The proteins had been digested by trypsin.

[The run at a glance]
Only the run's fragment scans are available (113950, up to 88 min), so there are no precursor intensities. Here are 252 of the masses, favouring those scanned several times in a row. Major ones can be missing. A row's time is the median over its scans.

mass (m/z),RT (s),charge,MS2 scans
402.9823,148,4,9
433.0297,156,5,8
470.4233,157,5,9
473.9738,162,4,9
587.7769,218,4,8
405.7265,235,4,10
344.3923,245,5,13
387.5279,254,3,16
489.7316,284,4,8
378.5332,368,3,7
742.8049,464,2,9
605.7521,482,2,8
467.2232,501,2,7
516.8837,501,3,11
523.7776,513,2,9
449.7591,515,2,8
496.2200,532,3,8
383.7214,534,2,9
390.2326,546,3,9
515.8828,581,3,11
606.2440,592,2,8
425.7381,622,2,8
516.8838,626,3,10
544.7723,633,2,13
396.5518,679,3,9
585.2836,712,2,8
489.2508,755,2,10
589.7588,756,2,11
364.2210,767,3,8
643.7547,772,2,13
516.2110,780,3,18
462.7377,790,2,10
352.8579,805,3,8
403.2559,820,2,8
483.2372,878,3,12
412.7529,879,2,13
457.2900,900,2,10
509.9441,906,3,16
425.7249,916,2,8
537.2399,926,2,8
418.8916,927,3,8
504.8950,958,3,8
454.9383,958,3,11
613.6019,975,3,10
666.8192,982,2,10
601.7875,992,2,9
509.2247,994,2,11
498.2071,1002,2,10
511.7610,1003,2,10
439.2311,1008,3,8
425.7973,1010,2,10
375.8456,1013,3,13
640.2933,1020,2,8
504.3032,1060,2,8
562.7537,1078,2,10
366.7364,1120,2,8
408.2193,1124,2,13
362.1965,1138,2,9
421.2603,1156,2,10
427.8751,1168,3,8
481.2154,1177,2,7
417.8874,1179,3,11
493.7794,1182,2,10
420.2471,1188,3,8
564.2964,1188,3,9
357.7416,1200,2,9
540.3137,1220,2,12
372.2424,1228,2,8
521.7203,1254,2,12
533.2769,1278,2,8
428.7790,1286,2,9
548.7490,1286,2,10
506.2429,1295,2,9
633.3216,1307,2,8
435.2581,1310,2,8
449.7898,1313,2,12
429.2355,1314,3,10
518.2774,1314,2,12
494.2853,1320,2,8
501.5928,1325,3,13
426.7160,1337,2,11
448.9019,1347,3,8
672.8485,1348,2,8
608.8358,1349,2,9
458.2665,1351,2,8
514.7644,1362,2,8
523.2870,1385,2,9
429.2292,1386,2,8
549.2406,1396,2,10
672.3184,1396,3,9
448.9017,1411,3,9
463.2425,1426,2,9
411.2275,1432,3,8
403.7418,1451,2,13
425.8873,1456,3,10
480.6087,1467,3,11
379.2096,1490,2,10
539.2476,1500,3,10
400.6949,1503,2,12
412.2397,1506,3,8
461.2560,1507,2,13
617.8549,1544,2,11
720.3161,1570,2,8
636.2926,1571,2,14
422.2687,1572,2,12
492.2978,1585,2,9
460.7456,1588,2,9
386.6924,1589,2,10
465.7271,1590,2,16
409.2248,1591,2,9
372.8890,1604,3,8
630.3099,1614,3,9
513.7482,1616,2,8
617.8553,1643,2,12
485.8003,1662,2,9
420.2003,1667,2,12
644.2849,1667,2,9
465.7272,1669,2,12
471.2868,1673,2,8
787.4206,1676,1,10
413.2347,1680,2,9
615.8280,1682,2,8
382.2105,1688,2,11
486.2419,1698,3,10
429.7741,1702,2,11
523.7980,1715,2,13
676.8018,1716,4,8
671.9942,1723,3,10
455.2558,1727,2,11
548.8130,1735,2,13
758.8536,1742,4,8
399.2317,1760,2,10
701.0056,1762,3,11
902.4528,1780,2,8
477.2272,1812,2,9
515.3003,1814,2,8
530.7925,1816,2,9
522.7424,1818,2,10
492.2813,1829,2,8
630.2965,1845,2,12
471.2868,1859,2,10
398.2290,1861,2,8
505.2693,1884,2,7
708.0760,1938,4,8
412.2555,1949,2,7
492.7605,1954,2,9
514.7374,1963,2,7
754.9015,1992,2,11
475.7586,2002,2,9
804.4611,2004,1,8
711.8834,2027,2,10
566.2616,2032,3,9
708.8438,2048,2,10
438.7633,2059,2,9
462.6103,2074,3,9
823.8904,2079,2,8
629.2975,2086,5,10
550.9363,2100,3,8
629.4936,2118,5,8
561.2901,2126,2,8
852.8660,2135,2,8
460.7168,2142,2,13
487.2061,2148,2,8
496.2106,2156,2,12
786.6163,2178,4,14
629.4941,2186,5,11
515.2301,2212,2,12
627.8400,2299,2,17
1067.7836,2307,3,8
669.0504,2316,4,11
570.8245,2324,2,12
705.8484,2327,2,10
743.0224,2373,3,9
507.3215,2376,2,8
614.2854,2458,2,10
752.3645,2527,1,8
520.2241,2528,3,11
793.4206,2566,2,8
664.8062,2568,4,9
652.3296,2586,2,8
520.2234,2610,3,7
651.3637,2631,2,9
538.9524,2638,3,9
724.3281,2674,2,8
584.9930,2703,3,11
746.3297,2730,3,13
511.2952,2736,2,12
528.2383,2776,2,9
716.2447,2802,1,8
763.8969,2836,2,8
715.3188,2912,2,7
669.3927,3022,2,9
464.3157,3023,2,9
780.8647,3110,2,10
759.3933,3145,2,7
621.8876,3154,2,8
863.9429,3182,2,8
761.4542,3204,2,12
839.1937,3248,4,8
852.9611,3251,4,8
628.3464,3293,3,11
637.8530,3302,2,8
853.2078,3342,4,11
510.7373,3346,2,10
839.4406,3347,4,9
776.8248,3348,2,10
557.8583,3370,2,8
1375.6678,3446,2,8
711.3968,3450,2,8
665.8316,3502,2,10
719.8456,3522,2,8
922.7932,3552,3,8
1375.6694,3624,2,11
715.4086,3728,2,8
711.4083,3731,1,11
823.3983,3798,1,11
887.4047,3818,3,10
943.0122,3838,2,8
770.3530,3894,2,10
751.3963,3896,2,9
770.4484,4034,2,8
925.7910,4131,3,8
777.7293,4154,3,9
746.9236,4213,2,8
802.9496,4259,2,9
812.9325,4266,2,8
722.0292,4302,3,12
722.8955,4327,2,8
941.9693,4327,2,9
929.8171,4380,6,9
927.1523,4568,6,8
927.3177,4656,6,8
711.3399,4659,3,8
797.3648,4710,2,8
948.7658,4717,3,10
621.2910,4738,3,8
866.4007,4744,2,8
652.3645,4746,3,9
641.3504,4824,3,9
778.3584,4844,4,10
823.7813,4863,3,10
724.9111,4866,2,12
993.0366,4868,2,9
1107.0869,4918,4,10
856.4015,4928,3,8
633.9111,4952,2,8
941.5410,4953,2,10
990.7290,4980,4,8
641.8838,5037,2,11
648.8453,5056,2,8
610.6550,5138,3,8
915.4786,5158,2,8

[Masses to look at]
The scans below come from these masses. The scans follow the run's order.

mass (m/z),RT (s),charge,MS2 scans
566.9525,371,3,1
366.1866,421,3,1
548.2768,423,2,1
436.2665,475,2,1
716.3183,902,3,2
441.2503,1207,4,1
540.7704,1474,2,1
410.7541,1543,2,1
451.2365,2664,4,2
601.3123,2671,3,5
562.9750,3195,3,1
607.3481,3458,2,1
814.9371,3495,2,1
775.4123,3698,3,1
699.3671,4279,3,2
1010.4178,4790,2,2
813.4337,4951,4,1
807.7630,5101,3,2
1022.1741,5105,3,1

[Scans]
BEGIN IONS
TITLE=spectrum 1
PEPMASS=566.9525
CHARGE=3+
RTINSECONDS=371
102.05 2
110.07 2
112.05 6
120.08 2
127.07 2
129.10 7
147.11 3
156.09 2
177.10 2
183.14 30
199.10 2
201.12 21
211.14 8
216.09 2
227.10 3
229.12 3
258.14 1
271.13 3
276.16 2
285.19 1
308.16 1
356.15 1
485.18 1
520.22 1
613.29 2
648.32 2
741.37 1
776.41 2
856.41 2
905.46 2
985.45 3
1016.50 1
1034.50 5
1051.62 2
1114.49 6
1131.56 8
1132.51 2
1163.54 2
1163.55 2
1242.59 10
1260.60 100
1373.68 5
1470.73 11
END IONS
Proposed sequence: EVPIPEEEKKDEEK - confident, 99%
Identified fragments: 102.05 (a1), 201.12 (a2), 227.10 (int. PE), 229.12 (b2), 276.16 (y2), 308.16 (b3-H2O), 485.18 (int. PEEE), 520.22 (y4), 648.32 (y5), 776.41 (y6), 905.46 (y7), 1034.50 (y8), 1163.54 (y9), 1242.59 (y10-H2O), 1260.60 (y10), 1373.68 (y11), 1470.73 (y12)

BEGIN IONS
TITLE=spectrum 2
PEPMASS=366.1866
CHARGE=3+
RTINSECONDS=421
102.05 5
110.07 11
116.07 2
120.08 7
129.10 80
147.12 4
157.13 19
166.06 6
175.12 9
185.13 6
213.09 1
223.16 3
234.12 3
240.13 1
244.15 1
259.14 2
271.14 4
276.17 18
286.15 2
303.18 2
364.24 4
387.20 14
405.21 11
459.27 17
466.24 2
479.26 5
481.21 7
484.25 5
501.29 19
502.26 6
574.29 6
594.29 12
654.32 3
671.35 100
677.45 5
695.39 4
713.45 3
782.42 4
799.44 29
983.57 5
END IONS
Proposed sequence: IHLDDPETR as its M+1 isotope - confident, 99%
Identified fragments: 102.05 (immonium E), 110.07 (immonium H), 223.16 (a2), 240.13 (b4²⁺), 259.14 (y2-NH3), 276.17 (y2), 364.24 (b3), 387.20 (y3-H2O), 405.21 (y3), 479.26 (b4), 484.25 (y4-H2O), 502.26 (y4), 594.29 (b5)

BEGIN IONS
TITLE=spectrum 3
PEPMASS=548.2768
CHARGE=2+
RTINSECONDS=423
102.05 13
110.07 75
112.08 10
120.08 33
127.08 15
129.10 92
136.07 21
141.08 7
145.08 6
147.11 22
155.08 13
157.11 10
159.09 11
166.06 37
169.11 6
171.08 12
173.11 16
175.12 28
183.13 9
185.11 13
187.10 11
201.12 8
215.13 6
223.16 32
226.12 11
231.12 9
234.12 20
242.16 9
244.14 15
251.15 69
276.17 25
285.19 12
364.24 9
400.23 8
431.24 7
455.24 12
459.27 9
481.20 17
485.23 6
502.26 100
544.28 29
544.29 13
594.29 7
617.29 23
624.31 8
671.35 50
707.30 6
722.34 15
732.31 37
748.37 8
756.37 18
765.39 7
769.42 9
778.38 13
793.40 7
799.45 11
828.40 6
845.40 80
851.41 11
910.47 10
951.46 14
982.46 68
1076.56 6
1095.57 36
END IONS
Proposed sequence: IHLDDPETR - confident, 99%
Identified fragments: 102.05 (immonium E), 110.07 (immonium H), 175.12 (y1), 223.16 (a2), 231.12 (b4-H2O²⁺), 251.15 (b2), 276.17 (y2), 364.24 (b3), 481.20 (int. HLDD), 485.23 (y4-NH3), 502.26 (y4), 594.29 (b5), 617.29 (y5), 732.31 (y6), 845.40 (y7), 982.46 (y8)

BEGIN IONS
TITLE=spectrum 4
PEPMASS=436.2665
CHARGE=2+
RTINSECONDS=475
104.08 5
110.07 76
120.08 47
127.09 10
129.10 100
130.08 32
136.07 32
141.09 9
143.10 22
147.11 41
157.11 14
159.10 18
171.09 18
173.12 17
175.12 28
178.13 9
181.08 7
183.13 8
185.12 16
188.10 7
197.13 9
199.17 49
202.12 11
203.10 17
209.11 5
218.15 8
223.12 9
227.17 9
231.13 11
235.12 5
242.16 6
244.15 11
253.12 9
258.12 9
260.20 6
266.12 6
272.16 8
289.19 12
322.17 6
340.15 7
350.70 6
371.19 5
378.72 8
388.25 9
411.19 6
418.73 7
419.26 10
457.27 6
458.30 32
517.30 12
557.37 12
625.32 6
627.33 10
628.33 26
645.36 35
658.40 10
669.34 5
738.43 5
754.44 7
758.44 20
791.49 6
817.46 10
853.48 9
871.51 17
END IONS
Proposed sequence: LLQEVAAK - confident, 99%
Identified fragments: 147.11 (y1), 218.15 (y2), 227.17 (b2), 272.16 (y3-NH3), 289.19 (y3), 388.25 (y4), 517.30 (y5), 627.33 (y6-H2O), 628.33 (y6-NH3), 645.36 (y6), 758.44 (y7)

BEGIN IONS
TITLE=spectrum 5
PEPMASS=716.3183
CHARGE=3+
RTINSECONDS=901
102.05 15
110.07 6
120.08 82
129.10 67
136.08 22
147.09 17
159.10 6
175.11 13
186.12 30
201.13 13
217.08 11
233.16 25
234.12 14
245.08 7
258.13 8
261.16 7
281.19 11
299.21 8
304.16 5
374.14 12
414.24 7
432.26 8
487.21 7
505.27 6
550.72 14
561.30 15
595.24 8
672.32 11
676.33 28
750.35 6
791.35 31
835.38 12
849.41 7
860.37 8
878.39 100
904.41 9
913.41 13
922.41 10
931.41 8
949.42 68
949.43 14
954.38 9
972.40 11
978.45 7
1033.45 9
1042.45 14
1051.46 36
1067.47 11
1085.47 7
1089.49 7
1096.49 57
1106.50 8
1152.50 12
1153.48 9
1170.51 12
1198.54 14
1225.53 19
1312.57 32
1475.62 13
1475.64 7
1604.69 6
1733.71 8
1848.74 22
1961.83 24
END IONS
Proposed sequence: GKLDEEYSEFASDDEKER - confident, 99%
Identified fragments: 102.05 (immonium E), 120.08 (immonium F), 136.08 (immonium Y), 186.12 (b2), 217.08 (int. SE), 245.08 (int. DE), 299.21 (b3), 304.16 (y2), 414.24 (b4), 432.26 (y3), 561.30 (y4), 672.32 (b6), 676.33 (y5), 791.35 (y6), 835.38 (b7), 860.37 (y7-H2O), 878.39 (y7), 904.41 (b8-H2O), 922.41 (b8), 931.41 (y8-H2O), 949.42 (y8), 1033.45 (b9-H2O), 1051.46 (b9), 1096.49 (y9), 1225.53 (y10), 1312.57 (y11), 1475.62 (y12), 1733.71 (y14), 1848.74 (y15), 1961.83 (y16)

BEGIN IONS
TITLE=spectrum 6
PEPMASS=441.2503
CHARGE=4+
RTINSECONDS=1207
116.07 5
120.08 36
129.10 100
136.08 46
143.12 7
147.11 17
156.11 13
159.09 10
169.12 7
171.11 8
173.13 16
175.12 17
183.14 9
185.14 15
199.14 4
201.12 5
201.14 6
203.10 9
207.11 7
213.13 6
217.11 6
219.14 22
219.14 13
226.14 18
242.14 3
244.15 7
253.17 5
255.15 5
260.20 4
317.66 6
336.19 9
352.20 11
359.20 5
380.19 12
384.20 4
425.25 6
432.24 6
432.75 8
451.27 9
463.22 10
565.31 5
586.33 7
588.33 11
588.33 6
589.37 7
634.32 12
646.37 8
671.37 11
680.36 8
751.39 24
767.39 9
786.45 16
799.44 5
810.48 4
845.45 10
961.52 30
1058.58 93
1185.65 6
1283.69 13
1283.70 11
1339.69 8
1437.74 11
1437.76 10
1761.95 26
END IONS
Proposed sequence: VPKPGPGAPPIYHYIR - confident, 99%
Identified fragments: 136.08 (immonium Y), 175.12 (y1), 226.14 (y3²⁺), 432.75 (y6²⁺), 451.27 (y3), 565.31 (y9²⁺), 588.33 (y4), 751.39 (y5), 961.52 (y7), 1058.58 (y8), 1283.69 (y11), 1437.76 (y13)

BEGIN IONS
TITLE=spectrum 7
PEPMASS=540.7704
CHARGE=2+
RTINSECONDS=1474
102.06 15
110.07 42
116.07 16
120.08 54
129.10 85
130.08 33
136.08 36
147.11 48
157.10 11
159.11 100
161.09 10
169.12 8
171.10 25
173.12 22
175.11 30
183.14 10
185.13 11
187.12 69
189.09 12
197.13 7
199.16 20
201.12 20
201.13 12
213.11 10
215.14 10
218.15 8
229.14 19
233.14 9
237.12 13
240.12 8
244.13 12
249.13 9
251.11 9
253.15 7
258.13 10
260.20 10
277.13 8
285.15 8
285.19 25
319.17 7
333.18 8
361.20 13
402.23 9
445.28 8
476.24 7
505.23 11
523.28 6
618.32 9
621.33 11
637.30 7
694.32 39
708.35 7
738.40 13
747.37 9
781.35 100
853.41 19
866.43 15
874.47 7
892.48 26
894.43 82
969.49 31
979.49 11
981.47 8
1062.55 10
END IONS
Proposed sequence: VSFELADGSR - fairly confident, 90%
Identified fragments: 102.06 (immonium E), 120.08 (immonium F), 319.17 (y3), 505.23 (y5), 618.32 (y6), 747.37 (y7), 894.43 (y8), 981.47 (y9)

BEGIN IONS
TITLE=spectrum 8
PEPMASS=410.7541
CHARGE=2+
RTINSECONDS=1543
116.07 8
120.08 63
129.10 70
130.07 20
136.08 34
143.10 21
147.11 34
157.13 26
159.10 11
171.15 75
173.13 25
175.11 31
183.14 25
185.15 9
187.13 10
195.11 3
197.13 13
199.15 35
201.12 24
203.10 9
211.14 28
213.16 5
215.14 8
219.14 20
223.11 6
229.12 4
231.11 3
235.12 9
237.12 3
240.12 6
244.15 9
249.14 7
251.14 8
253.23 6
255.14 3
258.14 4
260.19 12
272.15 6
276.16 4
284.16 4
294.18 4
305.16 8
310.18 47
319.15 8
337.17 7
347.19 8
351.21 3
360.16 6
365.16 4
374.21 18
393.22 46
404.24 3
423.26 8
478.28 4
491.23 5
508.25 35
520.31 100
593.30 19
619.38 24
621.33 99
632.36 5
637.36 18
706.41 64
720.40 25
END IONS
Proposed sequence: ISVPLYK as its M+1 isotope - confident, 99%
Identified fragments: 136.08 (immonium Y), 147.11 (y1), 173.13 (a2), 201.12 (b2), 284.16 (int. SVP), 310.18 (y2), 374.21 (int. PLY), 423.26 (y3), 520.31 (y4), 619.38 (y5), 706.41 (y6)

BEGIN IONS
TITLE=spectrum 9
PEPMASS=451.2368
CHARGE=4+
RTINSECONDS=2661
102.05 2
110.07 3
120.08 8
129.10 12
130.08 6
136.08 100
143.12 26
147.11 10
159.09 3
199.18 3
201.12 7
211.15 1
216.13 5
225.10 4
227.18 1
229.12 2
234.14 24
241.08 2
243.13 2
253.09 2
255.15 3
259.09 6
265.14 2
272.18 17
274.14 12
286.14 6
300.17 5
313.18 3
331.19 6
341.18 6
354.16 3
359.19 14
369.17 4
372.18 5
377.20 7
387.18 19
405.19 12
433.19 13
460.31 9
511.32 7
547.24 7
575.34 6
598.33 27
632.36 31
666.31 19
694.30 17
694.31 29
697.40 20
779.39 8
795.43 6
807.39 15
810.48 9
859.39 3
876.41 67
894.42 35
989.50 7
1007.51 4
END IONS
Proposed sequence: SHAHNFISLYGDLLSK - confident, 99%
Identified fragments: 110.07 (immonium H), 120.08 (immonium F), 129.10 (y1-H2O), 136.08 (immonium Y), 201.12 (int. IS), 216.13 (y2-H2O), 225.10 (b2), 229.12 (int. DL), 234.14 (y2), 286.14 (int. GDL), 433.19 (b4), 460.31 (y4), 547.24 (b5), 575.34 (y5), 632.36 (y6), 666.31 (a6), 694.30 (b6), 779.39 (a7), 795.43 (y7), 807.39 (b7), 876.41 (b8-H2O), 894.42 (b8), 989.50 (b9-H2O), 1007.51 (b9)

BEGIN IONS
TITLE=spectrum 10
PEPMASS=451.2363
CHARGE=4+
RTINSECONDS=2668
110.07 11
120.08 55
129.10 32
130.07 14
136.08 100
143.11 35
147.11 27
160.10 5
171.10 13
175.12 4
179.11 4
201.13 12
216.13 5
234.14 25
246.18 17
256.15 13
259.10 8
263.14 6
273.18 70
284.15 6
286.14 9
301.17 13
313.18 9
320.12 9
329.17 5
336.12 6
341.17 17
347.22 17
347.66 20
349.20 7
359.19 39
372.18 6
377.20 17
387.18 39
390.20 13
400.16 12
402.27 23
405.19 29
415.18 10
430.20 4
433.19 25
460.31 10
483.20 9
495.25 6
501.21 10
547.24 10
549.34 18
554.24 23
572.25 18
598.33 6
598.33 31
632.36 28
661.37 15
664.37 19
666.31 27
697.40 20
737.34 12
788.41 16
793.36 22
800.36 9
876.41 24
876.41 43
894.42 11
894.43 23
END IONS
The same precursor as scan 9 and at about the same time. Shared peaks include scan 9's b4, b5, b8, y2, y4 and y6.
Proposed sequence: SHAHNFISLYGDLLSK - confident, 99%
Identified fragments: 110.07 (immonium H), 120.08 (immonium F), 129.10 (y1-H2O), 136.08 (immonium Y), 147.11 (y1), 216.13 (y2-H2O), 234.14 (y2), 286.14 (int. GDL), 336.12 (int. YGD), 347.22 (y3), 347.66 (b6²⁺), 415.18 (b4-H2O), 433.19 (b4), 460.31 (y4), 495.25 (b9-H2O²⁺), 547.24 (b5), 632.36 (y6), 876.41 (b8-H2O), 894.42 (b8)

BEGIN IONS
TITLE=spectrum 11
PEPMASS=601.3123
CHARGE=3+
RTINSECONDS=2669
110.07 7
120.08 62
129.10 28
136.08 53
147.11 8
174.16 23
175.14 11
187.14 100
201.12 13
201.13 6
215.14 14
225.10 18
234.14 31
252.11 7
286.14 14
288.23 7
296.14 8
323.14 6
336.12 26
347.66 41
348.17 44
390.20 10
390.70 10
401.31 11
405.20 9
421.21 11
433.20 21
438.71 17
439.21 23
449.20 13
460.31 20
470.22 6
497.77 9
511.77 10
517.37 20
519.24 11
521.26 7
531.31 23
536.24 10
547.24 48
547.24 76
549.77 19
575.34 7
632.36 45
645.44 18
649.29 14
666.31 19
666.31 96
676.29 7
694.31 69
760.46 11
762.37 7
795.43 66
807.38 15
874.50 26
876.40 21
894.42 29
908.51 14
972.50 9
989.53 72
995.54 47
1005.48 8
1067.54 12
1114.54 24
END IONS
Same neutral mass as scan 10, in a different charge state and at about the same time. The peaks in common include scan 10's b4, b5, b6²⁺, b8, y1, y2, y4 and y6.
Proposed sequence: SHAHNFISLYGDLLSK - confident, 99%
Identified fragments: 110.07 (immonium H), 120.08 (immonium F), 129.10 (y1-H2O), 136.08 (immonium Y), 147.11 (y1), 201.12 (int. IS), 225.10 (b2), 234.14 (y2), 252.11 (int. HN), 286.14 (int. GDL), 296.14 (b3), 323.14 (int. AHN), 336.12 (int. YGD), 347.66 (b6²⁺), 405.20 (a4), 421.21 (int. SLYG), 433.20 (b4), 438.71 (b8-H2O²⁺), 449.20 (int. LYGD), 460.31 (y4), 470.22 (int. AHNF), 519.24 (a5), 547.24 (b5), 575.34 (y5), 632.36 (y6), 666.31 (a6), 676.29 (b6-H2O), 694.31 (b6), 795.43 (y7), 807.38 (b7), 894.42 (b8), 908.51 (y8), 995.54 (y9)

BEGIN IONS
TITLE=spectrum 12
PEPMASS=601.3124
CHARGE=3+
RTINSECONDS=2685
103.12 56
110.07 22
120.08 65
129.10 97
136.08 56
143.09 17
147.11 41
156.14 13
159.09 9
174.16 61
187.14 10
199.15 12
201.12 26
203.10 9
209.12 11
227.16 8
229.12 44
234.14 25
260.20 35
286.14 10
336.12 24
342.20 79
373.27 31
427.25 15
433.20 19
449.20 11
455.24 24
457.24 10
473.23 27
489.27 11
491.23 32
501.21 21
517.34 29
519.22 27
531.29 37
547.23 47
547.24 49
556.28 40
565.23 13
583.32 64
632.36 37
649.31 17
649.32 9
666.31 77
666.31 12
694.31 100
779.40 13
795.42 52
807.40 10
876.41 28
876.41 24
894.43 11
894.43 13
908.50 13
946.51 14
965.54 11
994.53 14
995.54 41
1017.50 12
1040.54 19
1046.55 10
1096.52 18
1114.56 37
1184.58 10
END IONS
The same precursor as scan 11 and at about the same time. Recurring here: scan 11's b6, b7, b8, y2, y6, y7, y8 and y9.
Proposed sequence: SHAHNFISLYGDLLSK - confident, 99%
Identified fragments: 110.07 (immonium H), 120.08 (immonium F), 129.10 (y1-H2O), 136.08 (immonium Y), 234.14 (y2), 286.14 (int. GDL), 336.12 (int. YGD), 342.20 (int. DLL), 433.20 (b4), 449.20 (int. LYGD), 489.27 (y9-H2O²⁺), 547.24 (b5), 632.36 (y6), 666.31 (a6), 694.31 (b6), 779.40 (a7), 795.42 (y7), 807.40 (b7), 876.41 (b8-H2O), 894.43 (b8), 908.50 (y8), 995.54 (y9)

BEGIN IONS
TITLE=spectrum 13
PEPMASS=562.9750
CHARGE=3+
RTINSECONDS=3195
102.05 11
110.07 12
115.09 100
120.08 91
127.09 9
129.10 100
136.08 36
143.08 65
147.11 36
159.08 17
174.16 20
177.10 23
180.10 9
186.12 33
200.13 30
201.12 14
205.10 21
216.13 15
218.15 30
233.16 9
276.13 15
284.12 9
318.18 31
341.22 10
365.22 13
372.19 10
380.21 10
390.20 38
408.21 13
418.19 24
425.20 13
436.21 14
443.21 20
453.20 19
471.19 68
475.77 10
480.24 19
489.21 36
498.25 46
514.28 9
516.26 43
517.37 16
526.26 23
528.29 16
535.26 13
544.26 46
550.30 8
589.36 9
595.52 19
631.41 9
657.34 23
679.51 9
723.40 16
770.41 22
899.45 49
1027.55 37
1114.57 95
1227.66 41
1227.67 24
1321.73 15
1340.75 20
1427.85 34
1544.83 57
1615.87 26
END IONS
Proposed sequence: AAGFLLSKELEYFAK - confident, 99%
Identified fragments: 102.05 (immonium E), 115.09 (a2), 120.08 (immonium F), 129.10 (y1-H2O), 136.08 (immonium Y), 143.08 (b2), 201.12 (y2-NH3), 218.15 (y2), 276.13 (int. AGF), 318.18 (int. GFL), 365.22 (y3), 514.28 (y8²⁺), 770.41 (y6), 899.45 (y7), 1027.55 (y8), 1114.57 (y9), 1227.66 (y10), 1340.75 (y11), 1544.83 (y13), 1615.87 (y14)

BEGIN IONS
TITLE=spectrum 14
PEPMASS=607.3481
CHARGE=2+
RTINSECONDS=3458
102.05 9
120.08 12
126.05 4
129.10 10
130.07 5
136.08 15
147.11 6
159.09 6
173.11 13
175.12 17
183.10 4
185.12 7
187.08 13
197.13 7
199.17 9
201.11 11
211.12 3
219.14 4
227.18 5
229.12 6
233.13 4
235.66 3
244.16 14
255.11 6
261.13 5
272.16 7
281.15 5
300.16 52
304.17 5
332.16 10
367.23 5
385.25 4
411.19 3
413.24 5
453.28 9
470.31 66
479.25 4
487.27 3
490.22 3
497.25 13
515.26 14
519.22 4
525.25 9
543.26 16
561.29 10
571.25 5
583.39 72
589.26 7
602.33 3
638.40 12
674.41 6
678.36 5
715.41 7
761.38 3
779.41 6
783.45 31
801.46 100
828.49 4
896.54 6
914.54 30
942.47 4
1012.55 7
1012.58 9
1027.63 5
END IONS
Proposed sequence: ADLLW[+31.9898]IPVVR - fairly confident, 90%
Identified fragments: 197.13 (int. PV), 227.18 (int. LL), 229.12 (int. DL), 272.16 (a3), 300.16 (b3), 304.17 (int. LW[+31.9898]-CO), 332.16 (int. LW[+31.9898]), 385.25 (a4), 413.24 (b4), 453.28 (y4-NH3), 470.31 (y4), 583.39 (y5), 801.46 (y6), 914.54 (y7), 1027.63 (y8)

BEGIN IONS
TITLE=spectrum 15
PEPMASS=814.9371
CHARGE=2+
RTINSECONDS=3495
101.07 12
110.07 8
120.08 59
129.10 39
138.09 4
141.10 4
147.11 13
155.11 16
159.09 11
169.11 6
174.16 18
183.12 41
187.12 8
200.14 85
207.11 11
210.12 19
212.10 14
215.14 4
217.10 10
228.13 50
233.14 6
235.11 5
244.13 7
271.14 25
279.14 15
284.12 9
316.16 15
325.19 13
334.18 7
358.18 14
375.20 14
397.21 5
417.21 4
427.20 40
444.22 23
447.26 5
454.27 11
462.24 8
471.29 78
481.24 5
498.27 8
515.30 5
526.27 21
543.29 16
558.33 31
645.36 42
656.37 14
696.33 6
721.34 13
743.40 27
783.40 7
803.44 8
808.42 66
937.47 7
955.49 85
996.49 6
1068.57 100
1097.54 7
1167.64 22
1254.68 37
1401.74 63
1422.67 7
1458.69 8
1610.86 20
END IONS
Proposed sequence: QVFSVLFYSSPNLK - confident, 99%
Identified fragments: 101.07 (a1), 120.08 (immonium F), 147.11 (y1), 200.14 (a2), 207.11 (int. FS-CO), 210.12 (b2-H2O), 212.10 (int. PN), 217.10 (int. FS-H2O), 228.13 (b2), 235.11 (int. FS), 316.16 (int. VFS-H2O), 325.19 (int. PNL), 334.18 (int. VFS), 358.18 (b3-NH3), 375.20 (b3), 444.22 (b4-H2O), 447.26 (int. FSVL), 454.27 (y4-NH3), 462.24 (b4), 471.29 (y4), 543.29 (b5-H2O), 558.33 (y5), 645.36 (y6), 656.37 (b6-H2O), 803.44 (b7-H2O), 808.42 (y7), 937.47 (y8-H2O), 955.49 (y8), 1068.57 (y9), 1167.64 (y10), 1254.68 (y11), 1401.74 (y12)

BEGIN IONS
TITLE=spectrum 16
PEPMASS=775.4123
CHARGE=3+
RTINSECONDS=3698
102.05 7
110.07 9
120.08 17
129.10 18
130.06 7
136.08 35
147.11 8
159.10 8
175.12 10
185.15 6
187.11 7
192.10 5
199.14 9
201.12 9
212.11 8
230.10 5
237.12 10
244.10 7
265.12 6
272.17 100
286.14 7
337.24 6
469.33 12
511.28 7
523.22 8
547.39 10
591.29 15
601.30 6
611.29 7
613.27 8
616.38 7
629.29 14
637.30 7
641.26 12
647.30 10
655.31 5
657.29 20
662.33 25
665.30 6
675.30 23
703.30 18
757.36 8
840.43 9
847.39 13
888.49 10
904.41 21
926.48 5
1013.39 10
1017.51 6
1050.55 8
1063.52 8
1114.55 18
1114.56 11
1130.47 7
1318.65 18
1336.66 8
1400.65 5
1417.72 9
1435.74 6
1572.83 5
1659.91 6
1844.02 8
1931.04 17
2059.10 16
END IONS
Proposed sequence: YTQSGGVRPFGVSVLIAGFDPR as its M+1 isotope - fairly confident, 90%
Identified fragments: 120.08 (immonium F), 136.08 (immonium Y), 175.12 (y1), 237.12 (a2), 265.12 (b2), 272.17 (y2), 591.29 (y5), 662.33 (y6), 675.30 (b7-H2O), 888.49 (y8), 1318.65 (b13-H2O), 1336.66 (b13), 1417.72 (b14-H2O), 1435.74 (b14), 1844.02 (y18), 1931.04 (y19), 2059.10 (y20)

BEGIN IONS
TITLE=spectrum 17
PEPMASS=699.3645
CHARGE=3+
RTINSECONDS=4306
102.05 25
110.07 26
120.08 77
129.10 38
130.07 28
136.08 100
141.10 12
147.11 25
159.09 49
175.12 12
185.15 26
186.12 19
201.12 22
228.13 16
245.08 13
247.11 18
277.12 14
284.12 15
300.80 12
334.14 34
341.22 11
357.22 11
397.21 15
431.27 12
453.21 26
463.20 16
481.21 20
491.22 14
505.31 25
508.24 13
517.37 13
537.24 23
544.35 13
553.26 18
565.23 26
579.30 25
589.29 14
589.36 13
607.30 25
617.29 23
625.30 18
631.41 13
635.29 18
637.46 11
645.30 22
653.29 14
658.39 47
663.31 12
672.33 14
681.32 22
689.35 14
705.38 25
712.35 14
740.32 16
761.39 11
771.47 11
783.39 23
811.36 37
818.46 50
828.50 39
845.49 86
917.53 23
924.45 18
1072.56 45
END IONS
Proposed sequence: YGEGGIYAIVDEGLNGIQVK as its M+1 isotope - fairly confident, 90%
Identified fragments: 102.05 (immonium E), 136.08 (immonium Y), 147.11 (y1), 228.13 (int. GGI), 341.22 (int. IQV), 357.22 (y3-NH3), 544.35 (y5), 658.39 (y6), 740.32 (b7), 771.47 (y7), 811.36 (b8), 828.50 (y8), 924.45 (b9), 1072.56 (y10)

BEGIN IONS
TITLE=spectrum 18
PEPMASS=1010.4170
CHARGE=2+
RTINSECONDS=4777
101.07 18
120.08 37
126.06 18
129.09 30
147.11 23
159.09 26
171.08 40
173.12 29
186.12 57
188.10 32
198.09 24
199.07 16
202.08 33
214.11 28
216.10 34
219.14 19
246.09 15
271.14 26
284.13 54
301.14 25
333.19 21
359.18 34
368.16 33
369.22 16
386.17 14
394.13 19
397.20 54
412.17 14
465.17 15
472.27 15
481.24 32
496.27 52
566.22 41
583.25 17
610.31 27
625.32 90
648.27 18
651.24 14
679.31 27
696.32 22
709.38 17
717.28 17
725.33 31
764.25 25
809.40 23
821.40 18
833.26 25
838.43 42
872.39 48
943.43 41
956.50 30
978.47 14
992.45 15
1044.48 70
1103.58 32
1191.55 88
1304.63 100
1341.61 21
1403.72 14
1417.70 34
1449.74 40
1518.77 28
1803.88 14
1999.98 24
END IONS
Proposed sequence: unknown

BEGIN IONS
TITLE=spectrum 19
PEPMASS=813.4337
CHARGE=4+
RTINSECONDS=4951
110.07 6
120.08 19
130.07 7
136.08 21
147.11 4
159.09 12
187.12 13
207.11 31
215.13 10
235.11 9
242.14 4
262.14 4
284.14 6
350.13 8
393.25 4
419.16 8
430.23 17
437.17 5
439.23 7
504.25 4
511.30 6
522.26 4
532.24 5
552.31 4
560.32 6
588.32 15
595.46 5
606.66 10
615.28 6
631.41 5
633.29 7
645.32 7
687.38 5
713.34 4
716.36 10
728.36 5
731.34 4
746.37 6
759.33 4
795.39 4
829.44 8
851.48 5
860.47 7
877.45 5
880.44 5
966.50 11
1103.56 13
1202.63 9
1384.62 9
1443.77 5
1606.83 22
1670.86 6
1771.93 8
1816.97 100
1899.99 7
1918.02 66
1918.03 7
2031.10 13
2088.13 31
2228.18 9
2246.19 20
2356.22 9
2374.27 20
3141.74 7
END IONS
Proposed sequence: SFDSITLLGAGTGITPLYQLVHHIATNPADK - confident, 99%
Identified fragments: 110.07 (immonium H), 120.08 (immonium F), 136.08 (immonium Y), 147.11 (y1), 207.11 (a2), 235.11 (b2), 262.14 (y2), 350.13 (b3), 419.16 (b4-H2O), 430.23 (y4), 437.17 (b4), 532.24 (b5-H2O), 633.29 (b6-H2O), 645.32 (y6), 716.36 (y7), 746.37 (b7-H2O), 829.44 (y8), 860.47 (y15²⁺), 966.50 (y9), 1103.56 (y10), 1202.63 (y11), 1443.77 (y13), 1606.83 (y14), 1816.97 (y16), 1899.99 (y17-H2O), 1918.02 (y17), 2031.10 (y18), 2088.13 (y19), 2228.18 (y21-H2O), 2246.19 (y21), 2356.22 (y23-H2O), 2374.27 (y23)

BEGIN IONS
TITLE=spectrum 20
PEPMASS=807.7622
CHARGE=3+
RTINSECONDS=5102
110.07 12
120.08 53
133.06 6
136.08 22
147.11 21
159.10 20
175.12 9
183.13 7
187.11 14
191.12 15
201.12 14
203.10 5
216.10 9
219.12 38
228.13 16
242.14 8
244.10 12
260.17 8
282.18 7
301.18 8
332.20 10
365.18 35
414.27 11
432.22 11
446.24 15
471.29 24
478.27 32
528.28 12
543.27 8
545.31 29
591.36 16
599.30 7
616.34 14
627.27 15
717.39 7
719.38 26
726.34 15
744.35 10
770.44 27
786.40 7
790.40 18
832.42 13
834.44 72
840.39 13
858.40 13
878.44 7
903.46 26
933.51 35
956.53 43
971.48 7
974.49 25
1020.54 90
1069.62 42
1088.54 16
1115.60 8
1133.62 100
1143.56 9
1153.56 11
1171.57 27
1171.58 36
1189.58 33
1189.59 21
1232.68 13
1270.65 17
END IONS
Proposed sequence: FAINVATDAANTVLSVDQIIM[+15.9949]AK - confident, 99%
Identified fragments: 120.08 (immonium F), 147.11 (y1), 191.12 (a2), 201.12 (y2-NH3), 216.10 (int. NT), 219.12 (b2), 332.20 (b3), 365.18 (y3), 446.24 (b4), 478.27 (y4), 528.28 (b5-NH3), 545.31 (b5), 591.36 (y5), 616.34 (b6), 717.39 (b7), 770.44 (y7-CH4SO), 832.42 (b8), 834.44 (y7), 903.46 (b9), 933.51 (y8), 974.49 (b10), 1020.54 (y9), 1069.62 (y10-CH4SO), 1088.54 (b11), 1115.60 (y10-H2O), 1133.62 (y10), 1171.58 (b12-H2O), 1189.58 (b12), 1232.68 (y11), 1270.65 (b13-H2O)

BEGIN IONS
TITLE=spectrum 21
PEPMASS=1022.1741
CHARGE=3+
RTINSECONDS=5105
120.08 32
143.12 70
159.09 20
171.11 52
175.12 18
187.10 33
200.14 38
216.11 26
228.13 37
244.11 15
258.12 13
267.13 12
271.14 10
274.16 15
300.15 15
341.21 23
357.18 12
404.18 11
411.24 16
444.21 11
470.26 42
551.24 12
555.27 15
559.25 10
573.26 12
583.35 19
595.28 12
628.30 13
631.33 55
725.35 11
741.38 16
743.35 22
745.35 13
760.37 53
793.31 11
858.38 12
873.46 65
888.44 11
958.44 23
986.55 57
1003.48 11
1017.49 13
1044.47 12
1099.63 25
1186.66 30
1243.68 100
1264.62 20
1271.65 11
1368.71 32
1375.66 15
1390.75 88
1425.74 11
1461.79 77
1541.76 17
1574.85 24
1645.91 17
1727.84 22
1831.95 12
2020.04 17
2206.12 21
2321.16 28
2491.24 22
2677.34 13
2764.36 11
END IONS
Proposed sequence: AVESGEGIDWSTGEALAFGSLLLEGYHVR as its M+1 isotope - confident, 99%
Identified fragments: 120.08 (immonium F), 143.12 (a2), 159.09 (immonium W), 175.12 (y1), 300.15 (b3), 357.18 (int. GEGI), 444.21 (b5), 573.26 (b6), 631.33 (y5), 725.35 (b8-H2O), 743.35 (b8), 760.37 (y6), 858.38 (b9), 873.46 (y7), 986.55 (y8), 1044.47 (b10), 1099.63 (y9), 1186.66 (y10), 1243.68 (y11), 1390.75 (y12), 1461.79 (y13), 1574.85 (y14), 1645.91 (y15), 1831.95 (y17), 2020.04 (y19), 2206.12 (y20), 2321.16 (y21), 2491.24 (y23), 2677.34 (y25), 2764.36 (y26)

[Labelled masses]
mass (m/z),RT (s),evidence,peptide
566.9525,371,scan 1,EVPIPEEEKKDEEK
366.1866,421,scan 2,IHLDDPETR as its M+1 isotope
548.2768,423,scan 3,IHLDDPETR
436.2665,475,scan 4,LLQEVAAK
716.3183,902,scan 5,GKLDEEYSEFASDDEKER
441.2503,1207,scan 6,VPKPGPGAPPIYHYIR
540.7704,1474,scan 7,VSFELADGSR
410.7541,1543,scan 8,ISVPLYK as its M+1 isotope
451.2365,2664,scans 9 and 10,SHAHNFISLYGDLLSK
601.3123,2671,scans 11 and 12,SHAHNFISLYGDLLSK
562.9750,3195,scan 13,AAGFLLSKELEYFAK
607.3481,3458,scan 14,ADLLW[+31.9898]IPVVR
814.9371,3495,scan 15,QVFSVLFYSSPNLK
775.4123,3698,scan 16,YTQSGGVRPFGVSVLIAGFDPR as its M+1 isotope
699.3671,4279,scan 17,YGEGGIYAIVDEGLNGIQVK as its M+1 isotope
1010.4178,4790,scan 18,not assigned
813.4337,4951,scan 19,SFDSITLLGAGTGITPLYQLVHHIATNPADK
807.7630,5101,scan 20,FAINVATDAANTVLSVDQIIM[+15.9949]AK
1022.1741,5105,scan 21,AVESGEGIDWSTGEALAFGSLLLEGYHVR as its M+1 isotope